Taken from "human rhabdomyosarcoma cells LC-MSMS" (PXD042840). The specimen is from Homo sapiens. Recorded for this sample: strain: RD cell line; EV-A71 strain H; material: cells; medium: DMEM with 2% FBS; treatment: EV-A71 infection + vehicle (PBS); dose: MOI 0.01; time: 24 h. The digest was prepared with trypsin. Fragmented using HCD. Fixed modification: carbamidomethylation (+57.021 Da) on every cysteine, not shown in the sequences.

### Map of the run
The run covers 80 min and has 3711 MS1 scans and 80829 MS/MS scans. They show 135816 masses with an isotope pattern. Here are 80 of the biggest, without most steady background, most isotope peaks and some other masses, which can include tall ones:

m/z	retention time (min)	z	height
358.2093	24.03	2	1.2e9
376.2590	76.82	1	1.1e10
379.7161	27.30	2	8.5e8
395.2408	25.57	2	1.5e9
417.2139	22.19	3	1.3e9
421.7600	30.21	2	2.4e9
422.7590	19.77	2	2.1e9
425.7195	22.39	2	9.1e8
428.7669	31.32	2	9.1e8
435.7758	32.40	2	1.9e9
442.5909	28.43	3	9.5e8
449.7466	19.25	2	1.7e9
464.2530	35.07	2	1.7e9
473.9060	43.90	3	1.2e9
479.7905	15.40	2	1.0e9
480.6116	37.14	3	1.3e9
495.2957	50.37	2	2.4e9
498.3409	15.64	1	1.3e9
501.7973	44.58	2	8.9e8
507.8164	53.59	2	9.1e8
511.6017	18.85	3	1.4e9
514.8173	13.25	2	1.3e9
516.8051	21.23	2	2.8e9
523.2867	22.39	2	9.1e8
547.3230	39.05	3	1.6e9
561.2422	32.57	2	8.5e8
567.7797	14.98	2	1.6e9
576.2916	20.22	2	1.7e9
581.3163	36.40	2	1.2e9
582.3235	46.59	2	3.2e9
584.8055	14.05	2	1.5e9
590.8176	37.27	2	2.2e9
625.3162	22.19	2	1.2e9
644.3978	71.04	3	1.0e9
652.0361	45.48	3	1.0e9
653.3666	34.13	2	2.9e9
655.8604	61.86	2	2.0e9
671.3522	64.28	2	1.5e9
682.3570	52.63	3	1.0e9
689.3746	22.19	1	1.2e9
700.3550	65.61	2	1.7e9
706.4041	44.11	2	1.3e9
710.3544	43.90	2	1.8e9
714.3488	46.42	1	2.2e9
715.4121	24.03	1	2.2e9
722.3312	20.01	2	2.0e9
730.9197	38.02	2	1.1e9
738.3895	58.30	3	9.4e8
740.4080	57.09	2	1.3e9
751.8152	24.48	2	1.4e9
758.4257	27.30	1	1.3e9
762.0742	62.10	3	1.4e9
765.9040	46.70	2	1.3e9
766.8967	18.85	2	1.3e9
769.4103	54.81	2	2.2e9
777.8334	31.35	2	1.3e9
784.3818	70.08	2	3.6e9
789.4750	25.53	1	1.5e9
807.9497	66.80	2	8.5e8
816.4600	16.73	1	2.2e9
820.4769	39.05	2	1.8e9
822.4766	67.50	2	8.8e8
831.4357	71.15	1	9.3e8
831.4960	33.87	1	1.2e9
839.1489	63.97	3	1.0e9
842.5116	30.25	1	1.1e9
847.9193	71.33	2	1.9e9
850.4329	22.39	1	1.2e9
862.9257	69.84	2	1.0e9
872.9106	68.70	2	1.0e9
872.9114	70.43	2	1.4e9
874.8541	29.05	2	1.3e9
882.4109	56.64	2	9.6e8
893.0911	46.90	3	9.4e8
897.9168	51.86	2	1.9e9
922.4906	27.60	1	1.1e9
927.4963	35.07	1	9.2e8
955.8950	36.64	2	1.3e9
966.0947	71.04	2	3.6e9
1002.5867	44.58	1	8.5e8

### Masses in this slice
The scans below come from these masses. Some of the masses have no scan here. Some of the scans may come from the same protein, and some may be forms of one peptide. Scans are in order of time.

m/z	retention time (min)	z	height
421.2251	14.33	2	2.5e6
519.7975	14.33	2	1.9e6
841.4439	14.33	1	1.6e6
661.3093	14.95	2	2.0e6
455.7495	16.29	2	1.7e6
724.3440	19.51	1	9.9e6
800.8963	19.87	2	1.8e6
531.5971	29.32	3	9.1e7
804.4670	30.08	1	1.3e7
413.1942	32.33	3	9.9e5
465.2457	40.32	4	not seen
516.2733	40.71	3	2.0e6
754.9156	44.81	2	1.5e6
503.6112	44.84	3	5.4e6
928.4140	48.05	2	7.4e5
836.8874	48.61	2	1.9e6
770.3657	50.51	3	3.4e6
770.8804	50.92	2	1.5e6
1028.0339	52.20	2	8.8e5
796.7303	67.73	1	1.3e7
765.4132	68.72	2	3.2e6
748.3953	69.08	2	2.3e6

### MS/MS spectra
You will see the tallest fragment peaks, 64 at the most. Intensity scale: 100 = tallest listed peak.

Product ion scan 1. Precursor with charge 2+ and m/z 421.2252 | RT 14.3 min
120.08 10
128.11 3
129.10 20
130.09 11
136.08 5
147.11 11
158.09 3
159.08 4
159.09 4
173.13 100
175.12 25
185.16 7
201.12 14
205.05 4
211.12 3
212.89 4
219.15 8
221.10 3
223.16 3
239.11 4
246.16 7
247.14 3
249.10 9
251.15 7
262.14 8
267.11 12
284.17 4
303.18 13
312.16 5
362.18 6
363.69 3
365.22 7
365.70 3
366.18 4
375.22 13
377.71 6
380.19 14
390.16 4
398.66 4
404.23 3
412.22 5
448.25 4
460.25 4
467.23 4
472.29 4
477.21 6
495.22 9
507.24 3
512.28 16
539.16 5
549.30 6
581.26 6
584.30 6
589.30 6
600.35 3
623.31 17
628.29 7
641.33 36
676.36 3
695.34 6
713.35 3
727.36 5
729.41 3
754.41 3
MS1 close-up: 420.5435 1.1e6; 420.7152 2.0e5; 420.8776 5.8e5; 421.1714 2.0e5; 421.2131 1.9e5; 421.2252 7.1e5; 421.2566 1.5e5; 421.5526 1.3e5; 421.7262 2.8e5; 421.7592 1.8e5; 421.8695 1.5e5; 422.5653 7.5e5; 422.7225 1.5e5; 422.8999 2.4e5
Best hit: SIEHLDK, 99%
Protein: Protein MEMO1 (MEMO1, Q9Y316)
What each peak is: y1 (147.11) | y2 (262.14) | y3 (375.22) | y4 (512.28) | y5 (641.33) | y6 (754.41) | y6²⁺ (377.71) | b2 (201.12) | b4 (467.23) | b6 (695.34) | y1-H2O (129.10) | y1-NH3 (130.09) | y5-H2O (623.31) | b3-H2O (312.16) | a2 (173.13) | parent-H2O²⁺ (412.22) | HL-CO internal (223.16) | EH-CO internal (239.11) | EH-H2O internal (249.10) | HL internal (251.15) | EH internal (267.11) | IEH-H2O internal (362.18) | HLD internal (366.18) | IEH internal (380.19) | EHLD internal (495.22)

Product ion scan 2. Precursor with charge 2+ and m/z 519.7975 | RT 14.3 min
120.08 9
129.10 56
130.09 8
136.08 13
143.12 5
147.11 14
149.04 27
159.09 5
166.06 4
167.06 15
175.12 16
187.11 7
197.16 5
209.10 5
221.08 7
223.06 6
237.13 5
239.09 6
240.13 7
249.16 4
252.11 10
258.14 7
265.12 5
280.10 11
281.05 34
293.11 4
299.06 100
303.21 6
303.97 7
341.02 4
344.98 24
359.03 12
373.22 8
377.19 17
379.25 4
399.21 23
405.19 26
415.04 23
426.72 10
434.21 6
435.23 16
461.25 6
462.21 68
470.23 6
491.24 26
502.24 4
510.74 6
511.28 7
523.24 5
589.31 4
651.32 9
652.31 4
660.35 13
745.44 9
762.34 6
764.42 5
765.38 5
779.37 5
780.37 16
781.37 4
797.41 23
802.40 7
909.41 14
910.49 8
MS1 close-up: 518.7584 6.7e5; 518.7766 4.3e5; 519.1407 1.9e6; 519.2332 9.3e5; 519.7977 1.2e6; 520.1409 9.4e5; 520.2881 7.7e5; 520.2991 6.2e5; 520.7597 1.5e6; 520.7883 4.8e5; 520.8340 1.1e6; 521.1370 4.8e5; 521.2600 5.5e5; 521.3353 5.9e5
Best hit: KIHAQWQK, 99%
Protein: Hydroxymethylglutaryl-CoA synthase, cytoplasmic (HMGCS1, Q01581)
What each peak is: y1 (147.11) | y3 (461.25) | y4 (589.31) | y5 (660.35) | y6 (797.41) | y6²⁺ (399.21) | y7 (910.49) | b3 (379.25) | b6 (764.42) | y1-H2O (129.10) | y1-NH3 (130.09) | y2-NH3 (258.14) | y6-NH3 (780.37) | parent-NH3²⁺ (511.28) | imm W (159.09)

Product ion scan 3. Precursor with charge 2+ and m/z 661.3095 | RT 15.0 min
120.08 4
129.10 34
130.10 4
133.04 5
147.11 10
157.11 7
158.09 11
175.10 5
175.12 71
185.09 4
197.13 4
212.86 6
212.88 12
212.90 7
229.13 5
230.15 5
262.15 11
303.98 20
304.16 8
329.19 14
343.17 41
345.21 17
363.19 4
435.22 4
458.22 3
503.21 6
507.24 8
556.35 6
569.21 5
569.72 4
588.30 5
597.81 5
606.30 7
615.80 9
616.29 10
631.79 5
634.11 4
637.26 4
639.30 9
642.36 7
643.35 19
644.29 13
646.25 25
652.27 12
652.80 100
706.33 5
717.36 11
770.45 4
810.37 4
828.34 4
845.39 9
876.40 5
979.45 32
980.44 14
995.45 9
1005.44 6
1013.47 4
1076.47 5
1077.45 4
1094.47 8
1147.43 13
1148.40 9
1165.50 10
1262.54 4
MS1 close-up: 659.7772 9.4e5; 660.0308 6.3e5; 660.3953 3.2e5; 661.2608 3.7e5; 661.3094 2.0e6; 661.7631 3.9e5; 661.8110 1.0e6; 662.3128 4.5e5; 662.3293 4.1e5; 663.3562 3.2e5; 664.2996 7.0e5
Best hit: RADCLTQCAAR, 99%
Protein: Prolyl 3-hydroxylase 3 (P3H3, Q8IVL6)
What each peak is: y1 (175.12) | y6 (706.33) | y8 (979.45) | y9 (1094.47) | y10 (1165.50) | b3 (343.17) | b5 (616.29) | b7 (845.39) | b8 (1005.44) | b8²⁺ (503.21) | b9 (1076.47) | y1-H2O (157.11) | y1-NH3 (158.09) | y2-NH3 (229.13) | y9-NH3 (1077.45) | a5 (588.30) | parent-NH3²⁺ (652.80) | imm C(cam) (133.04)

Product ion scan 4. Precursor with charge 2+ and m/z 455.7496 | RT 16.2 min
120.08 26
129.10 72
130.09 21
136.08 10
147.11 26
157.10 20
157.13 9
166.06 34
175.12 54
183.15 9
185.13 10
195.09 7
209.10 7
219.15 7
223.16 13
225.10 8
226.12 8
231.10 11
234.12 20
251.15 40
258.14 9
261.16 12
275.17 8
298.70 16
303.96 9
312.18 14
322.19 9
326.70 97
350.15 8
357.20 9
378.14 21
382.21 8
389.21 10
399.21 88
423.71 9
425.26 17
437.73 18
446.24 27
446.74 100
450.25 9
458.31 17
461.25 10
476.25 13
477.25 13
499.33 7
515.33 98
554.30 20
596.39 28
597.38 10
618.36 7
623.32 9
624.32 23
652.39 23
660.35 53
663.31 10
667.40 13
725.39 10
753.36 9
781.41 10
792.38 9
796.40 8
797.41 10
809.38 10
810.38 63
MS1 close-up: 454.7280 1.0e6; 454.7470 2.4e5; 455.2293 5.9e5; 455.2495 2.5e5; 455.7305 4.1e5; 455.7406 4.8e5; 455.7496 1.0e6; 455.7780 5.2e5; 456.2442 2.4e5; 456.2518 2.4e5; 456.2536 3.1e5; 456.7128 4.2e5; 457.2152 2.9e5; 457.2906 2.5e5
Relative to scan 2, this peptide measures about 128.10 Da lighter. Recurring here: that scan's y1, y3, y5, y6 and y6²⁺. Moved by the same mass: that scan's b3 to 251.15 (b2 here).
Best hit: IHAQWQK, 99%
Protein: Hydroxymethylglutaryl-CoA synthase, cytoplasmic (HMGCS1, Q01581)
What each peak is: y1 (147.11) | y2 (275.17) | y3 (461.25) | y5 (660.35) | y6 (797.41) | y6²⁺ (399.21) | b2 (251.15) | b3 (322.19) | b4 (450.25) | y1-H2O (129.10) | y1-NH3 (130.09) | y2-NH3 (258.14) | a2 (223.16)
Looks chimeric with: VGEFSGANK (2+, m/z 454.73): b2 (157.10) | y2 (261.16) | y4 (389.21) | y5 (476.25) | y6 (623.32) | y8 (809.38)

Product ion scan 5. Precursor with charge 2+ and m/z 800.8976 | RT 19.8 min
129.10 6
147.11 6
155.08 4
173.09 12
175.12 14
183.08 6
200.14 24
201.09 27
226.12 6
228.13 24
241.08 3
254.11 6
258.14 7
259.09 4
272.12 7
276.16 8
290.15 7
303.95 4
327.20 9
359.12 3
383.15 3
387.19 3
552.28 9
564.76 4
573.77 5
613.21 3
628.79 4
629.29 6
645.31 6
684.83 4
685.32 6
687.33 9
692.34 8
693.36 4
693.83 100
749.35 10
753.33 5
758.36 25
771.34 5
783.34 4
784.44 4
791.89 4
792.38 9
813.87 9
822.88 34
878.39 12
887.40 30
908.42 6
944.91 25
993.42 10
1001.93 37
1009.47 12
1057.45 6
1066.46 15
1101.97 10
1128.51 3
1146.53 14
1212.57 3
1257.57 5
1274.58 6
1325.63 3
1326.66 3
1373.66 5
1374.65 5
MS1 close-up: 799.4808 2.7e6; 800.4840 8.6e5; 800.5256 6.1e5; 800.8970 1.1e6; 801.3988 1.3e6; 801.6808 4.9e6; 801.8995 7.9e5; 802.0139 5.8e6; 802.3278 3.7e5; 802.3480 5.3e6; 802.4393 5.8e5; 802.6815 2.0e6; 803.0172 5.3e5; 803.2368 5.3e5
Best hit: NIVQHTTDSSLEEK, 99%
Protein: ESF1 homolog (ESF1, Q9H501)
What each peak is: y1 (147.11) | y2 (276.16) | y6 (692.34) | y8 (908.42) | y9 (1009.47) | y10 (1146.53) | y10²⁺ (573.77) | y11 (1274.58) | y12 (1373.66) | y12²⁺ (687.33) | b2 (228.13) | b3 (327.20) | b6 (693.36) | b12 (1325.63) | y1-H2O (129.10) | y2-H2O (258.14) | y3-H2O (387.19) | y10-H2O (1128.51) | y10-H2O²⁺ (564.76) | y11-NH3 (1257.57) | y11-H2O²⁺ (628.79) | y11-NH3²⁺ (629.29) | a2 (200.14) | parent-H2O²⁺ (791.89) | parent-NH3²⁺ (792.38) | y12 iso1 (1374.65)

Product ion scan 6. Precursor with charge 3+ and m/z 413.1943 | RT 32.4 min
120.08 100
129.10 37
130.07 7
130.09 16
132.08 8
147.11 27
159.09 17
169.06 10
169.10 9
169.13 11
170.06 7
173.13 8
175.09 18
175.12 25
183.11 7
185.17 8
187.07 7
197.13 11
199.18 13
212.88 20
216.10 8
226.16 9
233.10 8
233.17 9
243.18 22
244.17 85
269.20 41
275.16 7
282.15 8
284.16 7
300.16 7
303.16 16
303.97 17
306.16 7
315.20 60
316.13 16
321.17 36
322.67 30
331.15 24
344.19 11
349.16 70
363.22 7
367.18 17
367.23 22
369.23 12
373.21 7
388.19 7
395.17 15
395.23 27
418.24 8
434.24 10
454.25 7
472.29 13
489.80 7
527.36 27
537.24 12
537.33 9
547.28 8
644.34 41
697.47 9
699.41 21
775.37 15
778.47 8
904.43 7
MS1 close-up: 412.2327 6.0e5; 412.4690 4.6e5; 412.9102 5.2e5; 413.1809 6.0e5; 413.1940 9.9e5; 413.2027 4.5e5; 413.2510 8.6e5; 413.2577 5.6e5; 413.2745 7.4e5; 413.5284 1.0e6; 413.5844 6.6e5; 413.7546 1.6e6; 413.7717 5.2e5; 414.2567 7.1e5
Best hit: FWEMPEKDR, 99%
Protein: ESF1 homolog (ESF1, Q9H501)
What each peak is: y1 (175.12) | y3 (418.24) | y4 (547.28) | y5 (644.34) | y5²⁺ (322.67) | y6 (775.37) | y6²⁺ (388.19) | y8-NH3²⁺ (537.24) | a2 (306.16) | imm F (120.08) | imm W (159.09)

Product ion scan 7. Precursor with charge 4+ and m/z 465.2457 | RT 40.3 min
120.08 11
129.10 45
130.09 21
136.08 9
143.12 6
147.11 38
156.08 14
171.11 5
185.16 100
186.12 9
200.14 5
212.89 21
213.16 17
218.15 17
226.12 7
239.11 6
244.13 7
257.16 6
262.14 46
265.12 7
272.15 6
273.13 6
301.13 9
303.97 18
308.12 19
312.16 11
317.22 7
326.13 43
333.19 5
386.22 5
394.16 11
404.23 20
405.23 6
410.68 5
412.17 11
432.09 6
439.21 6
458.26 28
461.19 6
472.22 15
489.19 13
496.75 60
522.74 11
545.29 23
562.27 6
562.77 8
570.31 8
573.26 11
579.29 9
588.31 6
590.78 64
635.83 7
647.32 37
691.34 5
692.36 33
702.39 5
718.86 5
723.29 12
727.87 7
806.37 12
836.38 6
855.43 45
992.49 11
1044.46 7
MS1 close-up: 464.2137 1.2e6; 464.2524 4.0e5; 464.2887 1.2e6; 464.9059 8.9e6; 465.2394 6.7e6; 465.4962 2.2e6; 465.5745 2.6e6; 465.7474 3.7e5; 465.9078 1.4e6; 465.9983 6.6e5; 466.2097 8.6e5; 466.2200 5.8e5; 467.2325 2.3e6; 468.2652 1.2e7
Best hit: AGKFPSLLTHN[+0.9840]ENMVAK, 90%; AGKFPSLLTHNEN[+0.9840]MVAK, 5%
These differ only in where the modification sits.
Protein: Large ribosomal subunit protein uL1 (RPL10A, P62906)
What each peak is under the best match: y1 (147.11) | y2 (218.15) | y3 (317.22) | y6 (691.34) | y7 (806.37) | y8²⁺ (472.22) | y9 (1044.46) | y9²⁺ (522.74) | y10²⁺ (579.29) | y11²⁺ (635.83) | y13²⁺ (727.87) | b3 (257.16) | b4 (404.23) | b6 (588.31) | b9²⁺ (458.26) | y1-H2O (129.10) | y1-NH3 (130.09) | y2-H2O (200.14) | y13-H2O²⁺ (718.86) | b3-H2O²⁺ (120.08) | b4-H2O (386.22) | b6-H2O (570.31) | GKF internal (333.19)

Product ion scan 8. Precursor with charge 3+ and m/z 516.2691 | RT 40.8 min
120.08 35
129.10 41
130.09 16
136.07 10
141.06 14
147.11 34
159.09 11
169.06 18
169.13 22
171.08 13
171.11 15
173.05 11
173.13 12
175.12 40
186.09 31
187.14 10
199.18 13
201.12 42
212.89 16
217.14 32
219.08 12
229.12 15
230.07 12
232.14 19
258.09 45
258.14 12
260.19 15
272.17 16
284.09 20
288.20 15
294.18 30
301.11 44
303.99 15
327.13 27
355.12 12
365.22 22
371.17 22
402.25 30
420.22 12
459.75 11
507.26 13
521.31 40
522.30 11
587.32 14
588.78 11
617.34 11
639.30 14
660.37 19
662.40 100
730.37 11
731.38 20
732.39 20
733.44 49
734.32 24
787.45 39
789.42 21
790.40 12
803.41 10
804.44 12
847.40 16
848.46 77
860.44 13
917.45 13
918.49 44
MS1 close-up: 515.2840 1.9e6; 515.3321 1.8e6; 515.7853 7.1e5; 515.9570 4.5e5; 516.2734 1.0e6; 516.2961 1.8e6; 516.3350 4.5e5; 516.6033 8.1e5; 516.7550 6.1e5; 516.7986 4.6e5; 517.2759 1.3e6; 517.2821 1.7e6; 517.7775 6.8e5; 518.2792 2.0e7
Best hit: not identified

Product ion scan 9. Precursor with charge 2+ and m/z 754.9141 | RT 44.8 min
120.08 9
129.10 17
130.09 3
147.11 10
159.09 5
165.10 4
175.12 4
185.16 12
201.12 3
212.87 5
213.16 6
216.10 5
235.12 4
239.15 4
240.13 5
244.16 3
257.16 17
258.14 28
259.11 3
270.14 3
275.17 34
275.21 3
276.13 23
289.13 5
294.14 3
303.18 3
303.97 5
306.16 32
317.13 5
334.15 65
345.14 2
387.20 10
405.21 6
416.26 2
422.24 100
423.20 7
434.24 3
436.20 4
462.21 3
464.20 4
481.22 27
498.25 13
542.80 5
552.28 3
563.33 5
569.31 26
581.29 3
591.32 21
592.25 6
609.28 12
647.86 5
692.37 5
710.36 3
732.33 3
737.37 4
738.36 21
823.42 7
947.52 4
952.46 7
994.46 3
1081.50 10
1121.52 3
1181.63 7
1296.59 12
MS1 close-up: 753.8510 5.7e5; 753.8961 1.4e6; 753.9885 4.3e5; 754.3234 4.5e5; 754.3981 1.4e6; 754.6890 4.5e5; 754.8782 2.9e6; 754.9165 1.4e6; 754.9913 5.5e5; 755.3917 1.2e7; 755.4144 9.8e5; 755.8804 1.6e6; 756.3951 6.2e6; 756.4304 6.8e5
Best hit: VDIPHMDIEALKK, 90%
Protein: Large ribosomal subunit protein uL1 (RPL10A, P62906)
What each peak is: y1 (147.11) | y2 (275.21) | y8 (947.52) | y9²⁺ (542.80) | y10 (1181.63) | y10²⁺ (591.32) | y11²⁺ (647.86) | b10 (1121.52) | y1-H2O (129.10) | y1-NH3 (130.09)

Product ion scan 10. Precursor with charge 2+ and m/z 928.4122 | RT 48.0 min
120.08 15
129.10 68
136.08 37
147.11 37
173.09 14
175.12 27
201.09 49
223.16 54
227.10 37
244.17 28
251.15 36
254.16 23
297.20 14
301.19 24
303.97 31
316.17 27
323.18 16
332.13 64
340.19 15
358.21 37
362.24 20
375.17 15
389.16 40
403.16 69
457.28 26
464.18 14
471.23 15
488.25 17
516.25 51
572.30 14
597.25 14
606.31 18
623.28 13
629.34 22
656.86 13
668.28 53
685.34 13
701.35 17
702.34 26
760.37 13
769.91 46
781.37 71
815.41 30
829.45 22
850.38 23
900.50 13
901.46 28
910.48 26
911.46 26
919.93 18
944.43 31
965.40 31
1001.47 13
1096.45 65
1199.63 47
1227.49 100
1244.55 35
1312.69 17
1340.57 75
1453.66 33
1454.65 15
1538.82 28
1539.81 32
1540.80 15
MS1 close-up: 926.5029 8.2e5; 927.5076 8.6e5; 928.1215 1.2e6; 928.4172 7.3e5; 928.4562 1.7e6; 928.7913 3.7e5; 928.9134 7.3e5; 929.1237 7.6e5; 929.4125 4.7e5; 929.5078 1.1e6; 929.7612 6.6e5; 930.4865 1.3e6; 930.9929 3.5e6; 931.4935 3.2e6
Best hit: AEMALLMMDEDEDSKK, 99%
Protein: ESF1 homolog (ESF1, Q9H501)
What each peak is: y1 (147.11) | y3 (362.24) | y5 (606.31) | y7 (850.38) | y8 (965.40) | y9 (1096.45) | y10 (1227.49) | y11 (1340.57) | y12 (1453.66) | b2 (201.09) | b3 (332.13) | b4 (403.16) | b5 (516.25) | b6 (629.34) | b7 (760.37) | y1-H2O (129.10) | a2 (173.09) | a4 (375.17) | a5 (488.25) | MAL internal (316.17)
Looks chimeric with: HIDCAAIYGNEPEIGEALKEDVGPGK (3+, m/z 928.12): b2 (251.15) | y3 (301.19) | y4 (358.21) | y5 (457.28) | y6 (572.30) | b5 (597.25) | b6 (668.28) | y7 (701.35) | b7 (781.37) | b8 (944.43) | y12 (1199.63) | b11 (1244.55) | y15 (1538.82)

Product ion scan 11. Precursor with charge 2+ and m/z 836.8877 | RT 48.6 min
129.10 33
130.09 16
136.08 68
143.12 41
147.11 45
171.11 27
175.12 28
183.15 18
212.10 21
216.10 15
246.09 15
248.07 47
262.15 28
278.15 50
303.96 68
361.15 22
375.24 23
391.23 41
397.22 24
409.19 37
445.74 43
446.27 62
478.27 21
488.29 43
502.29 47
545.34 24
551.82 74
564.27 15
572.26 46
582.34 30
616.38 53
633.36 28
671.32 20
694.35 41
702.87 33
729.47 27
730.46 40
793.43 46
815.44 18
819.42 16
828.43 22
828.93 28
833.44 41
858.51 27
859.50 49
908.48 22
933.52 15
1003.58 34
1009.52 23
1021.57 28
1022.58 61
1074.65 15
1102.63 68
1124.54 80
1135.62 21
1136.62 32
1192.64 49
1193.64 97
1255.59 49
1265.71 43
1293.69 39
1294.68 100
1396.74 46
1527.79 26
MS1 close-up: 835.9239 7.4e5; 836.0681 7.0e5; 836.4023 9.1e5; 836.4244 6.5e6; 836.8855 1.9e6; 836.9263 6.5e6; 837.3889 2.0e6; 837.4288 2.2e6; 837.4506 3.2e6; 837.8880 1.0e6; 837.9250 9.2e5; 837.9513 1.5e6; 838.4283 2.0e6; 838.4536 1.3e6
Best hit: GISCMN[+0.9840]TTLSESPFK, 99%
Protein: Inorganic pyrophosphatase (PPA1, Q15181)
What each peak is: y1 (147.11) | y3 (391.23) | y4 (478.27) | y6 (694.35) | y8 (908.48) | y9 (1009.52) | y10 (1124.54) | y11 (1255.59) | b2 (171.11) | y1-H2O (129.10) | y1-NH3 (130.09) | a2 (143.12)

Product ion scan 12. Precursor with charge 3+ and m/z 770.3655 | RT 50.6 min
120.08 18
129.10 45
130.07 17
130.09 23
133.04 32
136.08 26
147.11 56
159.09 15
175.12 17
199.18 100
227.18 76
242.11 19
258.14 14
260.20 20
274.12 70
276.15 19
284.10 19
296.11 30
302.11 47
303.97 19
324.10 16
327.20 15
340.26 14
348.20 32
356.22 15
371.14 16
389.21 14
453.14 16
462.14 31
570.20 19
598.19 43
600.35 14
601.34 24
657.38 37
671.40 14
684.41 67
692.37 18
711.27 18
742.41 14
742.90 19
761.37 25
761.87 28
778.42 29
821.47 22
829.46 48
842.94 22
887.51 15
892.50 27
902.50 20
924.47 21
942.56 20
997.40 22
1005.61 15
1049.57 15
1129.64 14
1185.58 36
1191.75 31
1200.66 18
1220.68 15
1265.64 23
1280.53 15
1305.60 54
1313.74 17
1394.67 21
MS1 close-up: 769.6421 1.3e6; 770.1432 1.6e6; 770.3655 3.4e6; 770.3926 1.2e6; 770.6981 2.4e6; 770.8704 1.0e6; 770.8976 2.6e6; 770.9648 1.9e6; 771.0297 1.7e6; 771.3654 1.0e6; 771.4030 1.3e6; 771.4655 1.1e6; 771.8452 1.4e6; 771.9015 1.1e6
Best hit: DWCYEATYSQLAHPIQQAK, 99%
Protein: Mitochondrial import inner membrane translocase subunit TIM44 (TIMM44, O43615)
What each peak is: y1 (147.11) | y6 (684.41) | y7 (821.47) | y8 (892.50) | y11 (1220.68) | y12²⁺ (692.37) | y13²⁺ (742.90) | y14²⁺ (778.42) | y15²⁺ (842.94) | y16²⁺ (924.47) | b2 (302.11) | b3 (462.14) | y1-H2O (129.10) | y1-NH3 (130.09) | b2-H2O (284.10) | a2 (274.12) | HPI internal (348.20) | CYE internal (453.14) | imm C(cam) (133.04) | imm Y (136.08) | imm W (159.09)

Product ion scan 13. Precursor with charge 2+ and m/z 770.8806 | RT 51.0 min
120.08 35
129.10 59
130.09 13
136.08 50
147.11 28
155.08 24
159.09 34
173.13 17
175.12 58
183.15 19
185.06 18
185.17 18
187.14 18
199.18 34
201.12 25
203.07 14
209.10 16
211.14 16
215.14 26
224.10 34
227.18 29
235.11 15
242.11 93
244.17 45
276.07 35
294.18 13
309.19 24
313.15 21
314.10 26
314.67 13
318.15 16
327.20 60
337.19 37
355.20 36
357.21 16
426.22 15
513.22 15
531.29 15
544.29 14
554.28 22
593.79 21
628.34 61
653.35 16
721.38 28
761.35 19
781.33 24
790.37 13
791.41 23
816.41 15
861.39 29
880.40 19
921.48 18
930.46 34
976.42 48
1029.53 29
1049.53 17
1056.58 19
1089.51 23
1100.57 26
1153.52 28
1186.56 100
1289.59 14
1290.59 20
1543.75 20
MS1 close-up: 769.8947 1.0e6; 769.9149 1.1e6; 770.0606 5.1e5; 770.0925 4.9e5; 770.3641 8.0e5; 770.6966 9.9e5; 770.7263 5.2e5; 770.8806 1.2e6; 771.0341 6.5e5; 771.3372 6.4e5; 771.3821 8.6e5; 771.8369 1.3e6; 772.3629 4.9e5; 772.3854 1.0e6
Best hit: PGSLPLN[+0.9840]AEACWPK, 99%
Protein: Hydroxymethylglutaryl-CoA synthase, cytoplasmic (HMGCS1, Q01581)
What each peak is: y1 (147.11) | y2 (244.17) | y7 (861.39) | y8 (976.42) | y9 (1089.51) | y10 (1186.56) | y10²⁺ (593.79) | b2 (155.08) | b3 (242.11) | b4 (355.20) | y1-H2O (129.10) | y1-NH3 (130.09) | b3-H2O (224.10) | b4-H2O (337.19) | a4 (327.20) | imm W (159.09)

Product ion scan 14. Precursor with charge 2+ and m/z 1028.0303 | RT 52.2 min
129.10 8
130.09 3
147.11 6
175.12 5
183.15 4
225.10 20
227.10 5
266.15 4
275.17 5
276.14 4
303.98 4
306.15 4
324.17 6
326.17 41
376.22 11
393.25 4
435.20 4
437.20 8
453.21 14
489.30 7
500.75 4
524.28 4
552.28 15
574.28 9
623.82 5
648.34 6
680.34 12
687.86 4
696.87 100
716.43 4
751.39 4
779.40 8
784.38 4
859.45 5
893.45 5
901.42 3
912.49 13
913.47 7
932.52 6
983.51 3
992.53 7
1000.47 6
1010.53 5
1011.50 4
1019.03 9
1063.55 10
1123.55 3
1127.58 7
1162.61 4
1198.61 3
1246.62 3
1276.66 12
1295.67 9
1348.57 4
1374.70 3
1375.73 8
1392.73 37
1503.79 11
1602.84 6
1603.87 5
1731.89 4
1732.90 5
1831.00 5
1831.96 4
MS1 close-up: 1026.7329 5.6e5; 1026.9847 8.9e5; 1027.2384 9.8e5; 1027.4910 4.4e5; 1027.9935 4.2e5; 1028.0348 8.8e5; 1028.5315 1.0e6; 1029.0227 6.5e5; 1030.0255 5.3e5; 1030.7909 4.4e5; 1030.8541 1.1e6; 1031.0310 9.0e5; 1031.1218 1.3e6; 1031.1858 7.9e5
Best hit: HSVEVQVNVMSENILTGAK, 99%
Protein: Cytosolic acyl coenzyme A thioester hydrolase (ACOT7, O00154)
What each peak is: y1 (147.11) | y3 (275.17) | y4 (376.22) | y5 (489.30) | y7 (716.43) | y9 (932.52) | y10 (1063.55) | y11 (1162.61) | y12 (1276.66) | y13 (1375.73) | y14 (1503.79) | y15 (1602.84) | y16 (1731.89) | b2 (225.10) | b3 (324.17) | b4 (453.21) | b5 (552.28) | b6 (680.34) | b7 (779.40) | b8 (893.45) | b9 (992.53) | b10 (1123.55) | y1-H2O (129.10) | y1-NH3 (130.09) | b3-H2O (306.15) | b4-H2O (435.20) | a5 (524.28) | parent-H2O²⁺ (1019.03) | y16 iso1 (1732.90)

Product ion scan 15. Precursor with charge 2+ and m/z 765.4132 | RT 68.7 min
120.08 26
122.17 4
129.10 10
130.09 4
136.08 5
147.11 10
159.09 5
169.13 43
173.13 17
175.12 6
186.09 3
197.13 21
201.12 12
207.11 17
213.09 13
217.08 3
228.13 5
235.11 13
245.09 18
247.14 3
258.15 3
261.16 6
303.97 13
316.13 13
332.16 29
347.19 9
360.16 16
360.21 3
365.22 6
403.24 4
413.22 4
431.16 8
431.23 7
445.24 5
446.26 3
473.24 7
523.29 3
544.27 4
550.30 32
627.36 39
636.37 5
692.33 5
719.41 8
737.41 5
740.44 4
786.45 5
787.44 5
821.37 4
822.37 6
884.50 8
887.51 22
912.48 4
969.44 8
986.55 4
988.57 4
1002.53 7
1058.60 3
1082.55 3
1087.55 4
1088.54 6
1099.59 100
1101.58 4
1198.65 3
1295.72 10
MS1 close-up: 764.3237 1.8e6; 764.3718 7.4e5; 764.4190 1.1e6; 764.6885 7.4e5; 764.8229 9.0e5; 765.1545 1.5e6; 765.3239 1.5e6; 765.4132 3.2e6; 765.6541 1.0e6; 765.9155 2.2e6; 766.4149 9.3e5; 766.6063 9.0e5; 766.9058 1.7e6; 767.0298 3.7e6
Best hit: SFPVPDFLPNQLR, 99%
Protein: Prolyl 3-hydroxylase 3 (P3H3, Q8IVL6)
What each peak is: y1 (175.12) | y5 (627.36) | y6 (740.44) | y7 (887.51) | y8 (1002.53) | y9 (1099.59) | y9²⁺ (550.30) | y10 (1198.65) | y11 (1295.72) | b2 (235.11) | b3 (332.16) | b4 (431.23) | y9-NH3 (1082.55) | b4-H2O (413.22) | a2 (207.11) | a4 (403.24) | PV-CO internal (169.13) | PV internal (197.13) | PD internal (213.09) | PDF internal (360.16) | PDFL internal (473.24) | imm F (120.08)

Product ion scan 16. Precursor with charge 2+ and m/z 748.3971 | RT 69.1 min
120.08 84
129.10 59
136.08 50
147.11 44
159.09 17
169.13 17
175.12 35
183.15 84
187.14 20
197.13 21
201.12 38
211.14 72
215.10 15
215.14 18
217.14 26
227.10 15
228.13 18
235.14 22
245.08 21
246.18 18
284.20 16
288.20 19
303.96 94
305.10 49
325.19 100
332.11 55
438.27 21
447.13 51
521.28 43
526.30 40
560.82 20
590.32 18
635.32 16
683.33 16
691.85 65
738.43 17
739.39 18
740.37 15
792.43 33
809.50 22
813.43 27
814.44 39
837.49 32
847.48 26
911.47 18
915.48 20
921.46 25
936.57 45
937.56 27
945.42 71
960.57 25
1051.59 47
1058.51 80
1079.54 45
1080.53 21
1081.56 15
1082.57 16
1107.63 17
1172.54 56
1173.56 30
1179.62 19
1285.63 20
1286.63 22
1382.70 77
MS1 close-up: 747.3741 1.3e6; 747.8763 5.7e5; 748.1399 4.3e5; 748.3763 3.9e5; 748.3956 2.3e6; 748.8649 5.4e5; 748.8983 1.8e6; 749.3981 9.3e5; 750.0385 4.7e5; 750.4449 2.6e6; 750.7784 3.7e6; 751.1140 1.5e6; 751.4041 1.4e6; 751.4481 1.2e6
Best hit: no confident match

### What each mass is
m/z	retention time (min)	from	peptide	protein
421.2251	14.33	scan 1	SIEHLDK	MEMO1
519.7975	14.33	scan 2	KIHAQWQK	HMGCS1
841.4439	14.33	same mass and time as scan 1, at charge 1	SIEHLDK	MEMO1
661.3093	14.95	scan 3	RADCLTQCAAR	P3H3
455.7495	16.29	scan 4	IHAQWQK	HMGCS1
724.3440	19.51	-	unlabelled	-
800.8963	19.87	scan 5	NIVQHTTDSSLEEK	ESF1
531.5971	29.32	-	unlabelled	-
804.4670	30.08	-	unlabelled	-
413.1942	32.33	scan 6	FWEMPEKDR	ESF1
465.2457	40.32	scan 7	AGKFPSLLTHN[+0.9840]ENMVAK (site uncertain)	RPL10A
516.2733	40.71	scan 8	unlabelled	-
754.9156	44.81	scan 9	VDIPHMDIEALKK	RPL10A
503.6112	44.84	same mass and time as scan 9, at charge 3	VDIPHMDIEALKK	RPL10A
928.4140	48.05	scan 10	AEMALLMMDEDEDSKK	ESF1
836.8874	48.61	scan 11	GISCMN[+0.9840]TTLSESPFK	PPA1
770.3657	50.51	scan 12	DWCYEATYSQLAHPIQQAK	TIMM44
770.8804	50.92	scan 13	PGSLPLN[+0.9840]AEACWPK	HMGCS1
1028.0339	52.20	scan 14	HSVEVQVNVMSENILTGAK	ACOT7
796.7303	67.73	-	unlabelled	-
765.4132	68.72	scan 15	SFPVPDFLPNQLR	P3H3
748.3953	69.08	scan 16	unlabelled	-

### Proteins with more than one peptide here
- Scans 2, 4 and 13: 3 peptides of Hydroxymethylglutaryl-CoA synthase, cytoplasmic (HMGCS1, Q01581). These scans cover residues 2-15 and 239-246 of its 520 residues.
- Scans 3 and 15: 2 peptides of Prolyl 3-hydroxylase 3 (P3H3, Q8IVL6). These scans cover residues 121-131 and 308-320 of its 736 residues.
- Scans 5, 6 and 10: 3 peptides of ESF1 homolog (ESF1, Q9H501). These scans cover residues 22-30, 171-184 and 706-721 of its 851 residues.
- Scans 7 and 9: 2 peptides of Large ribosomal subunit protein uL1 (RPL10A, P62906). These scans cover residues 80-92 and 131-147 of its 217 residues.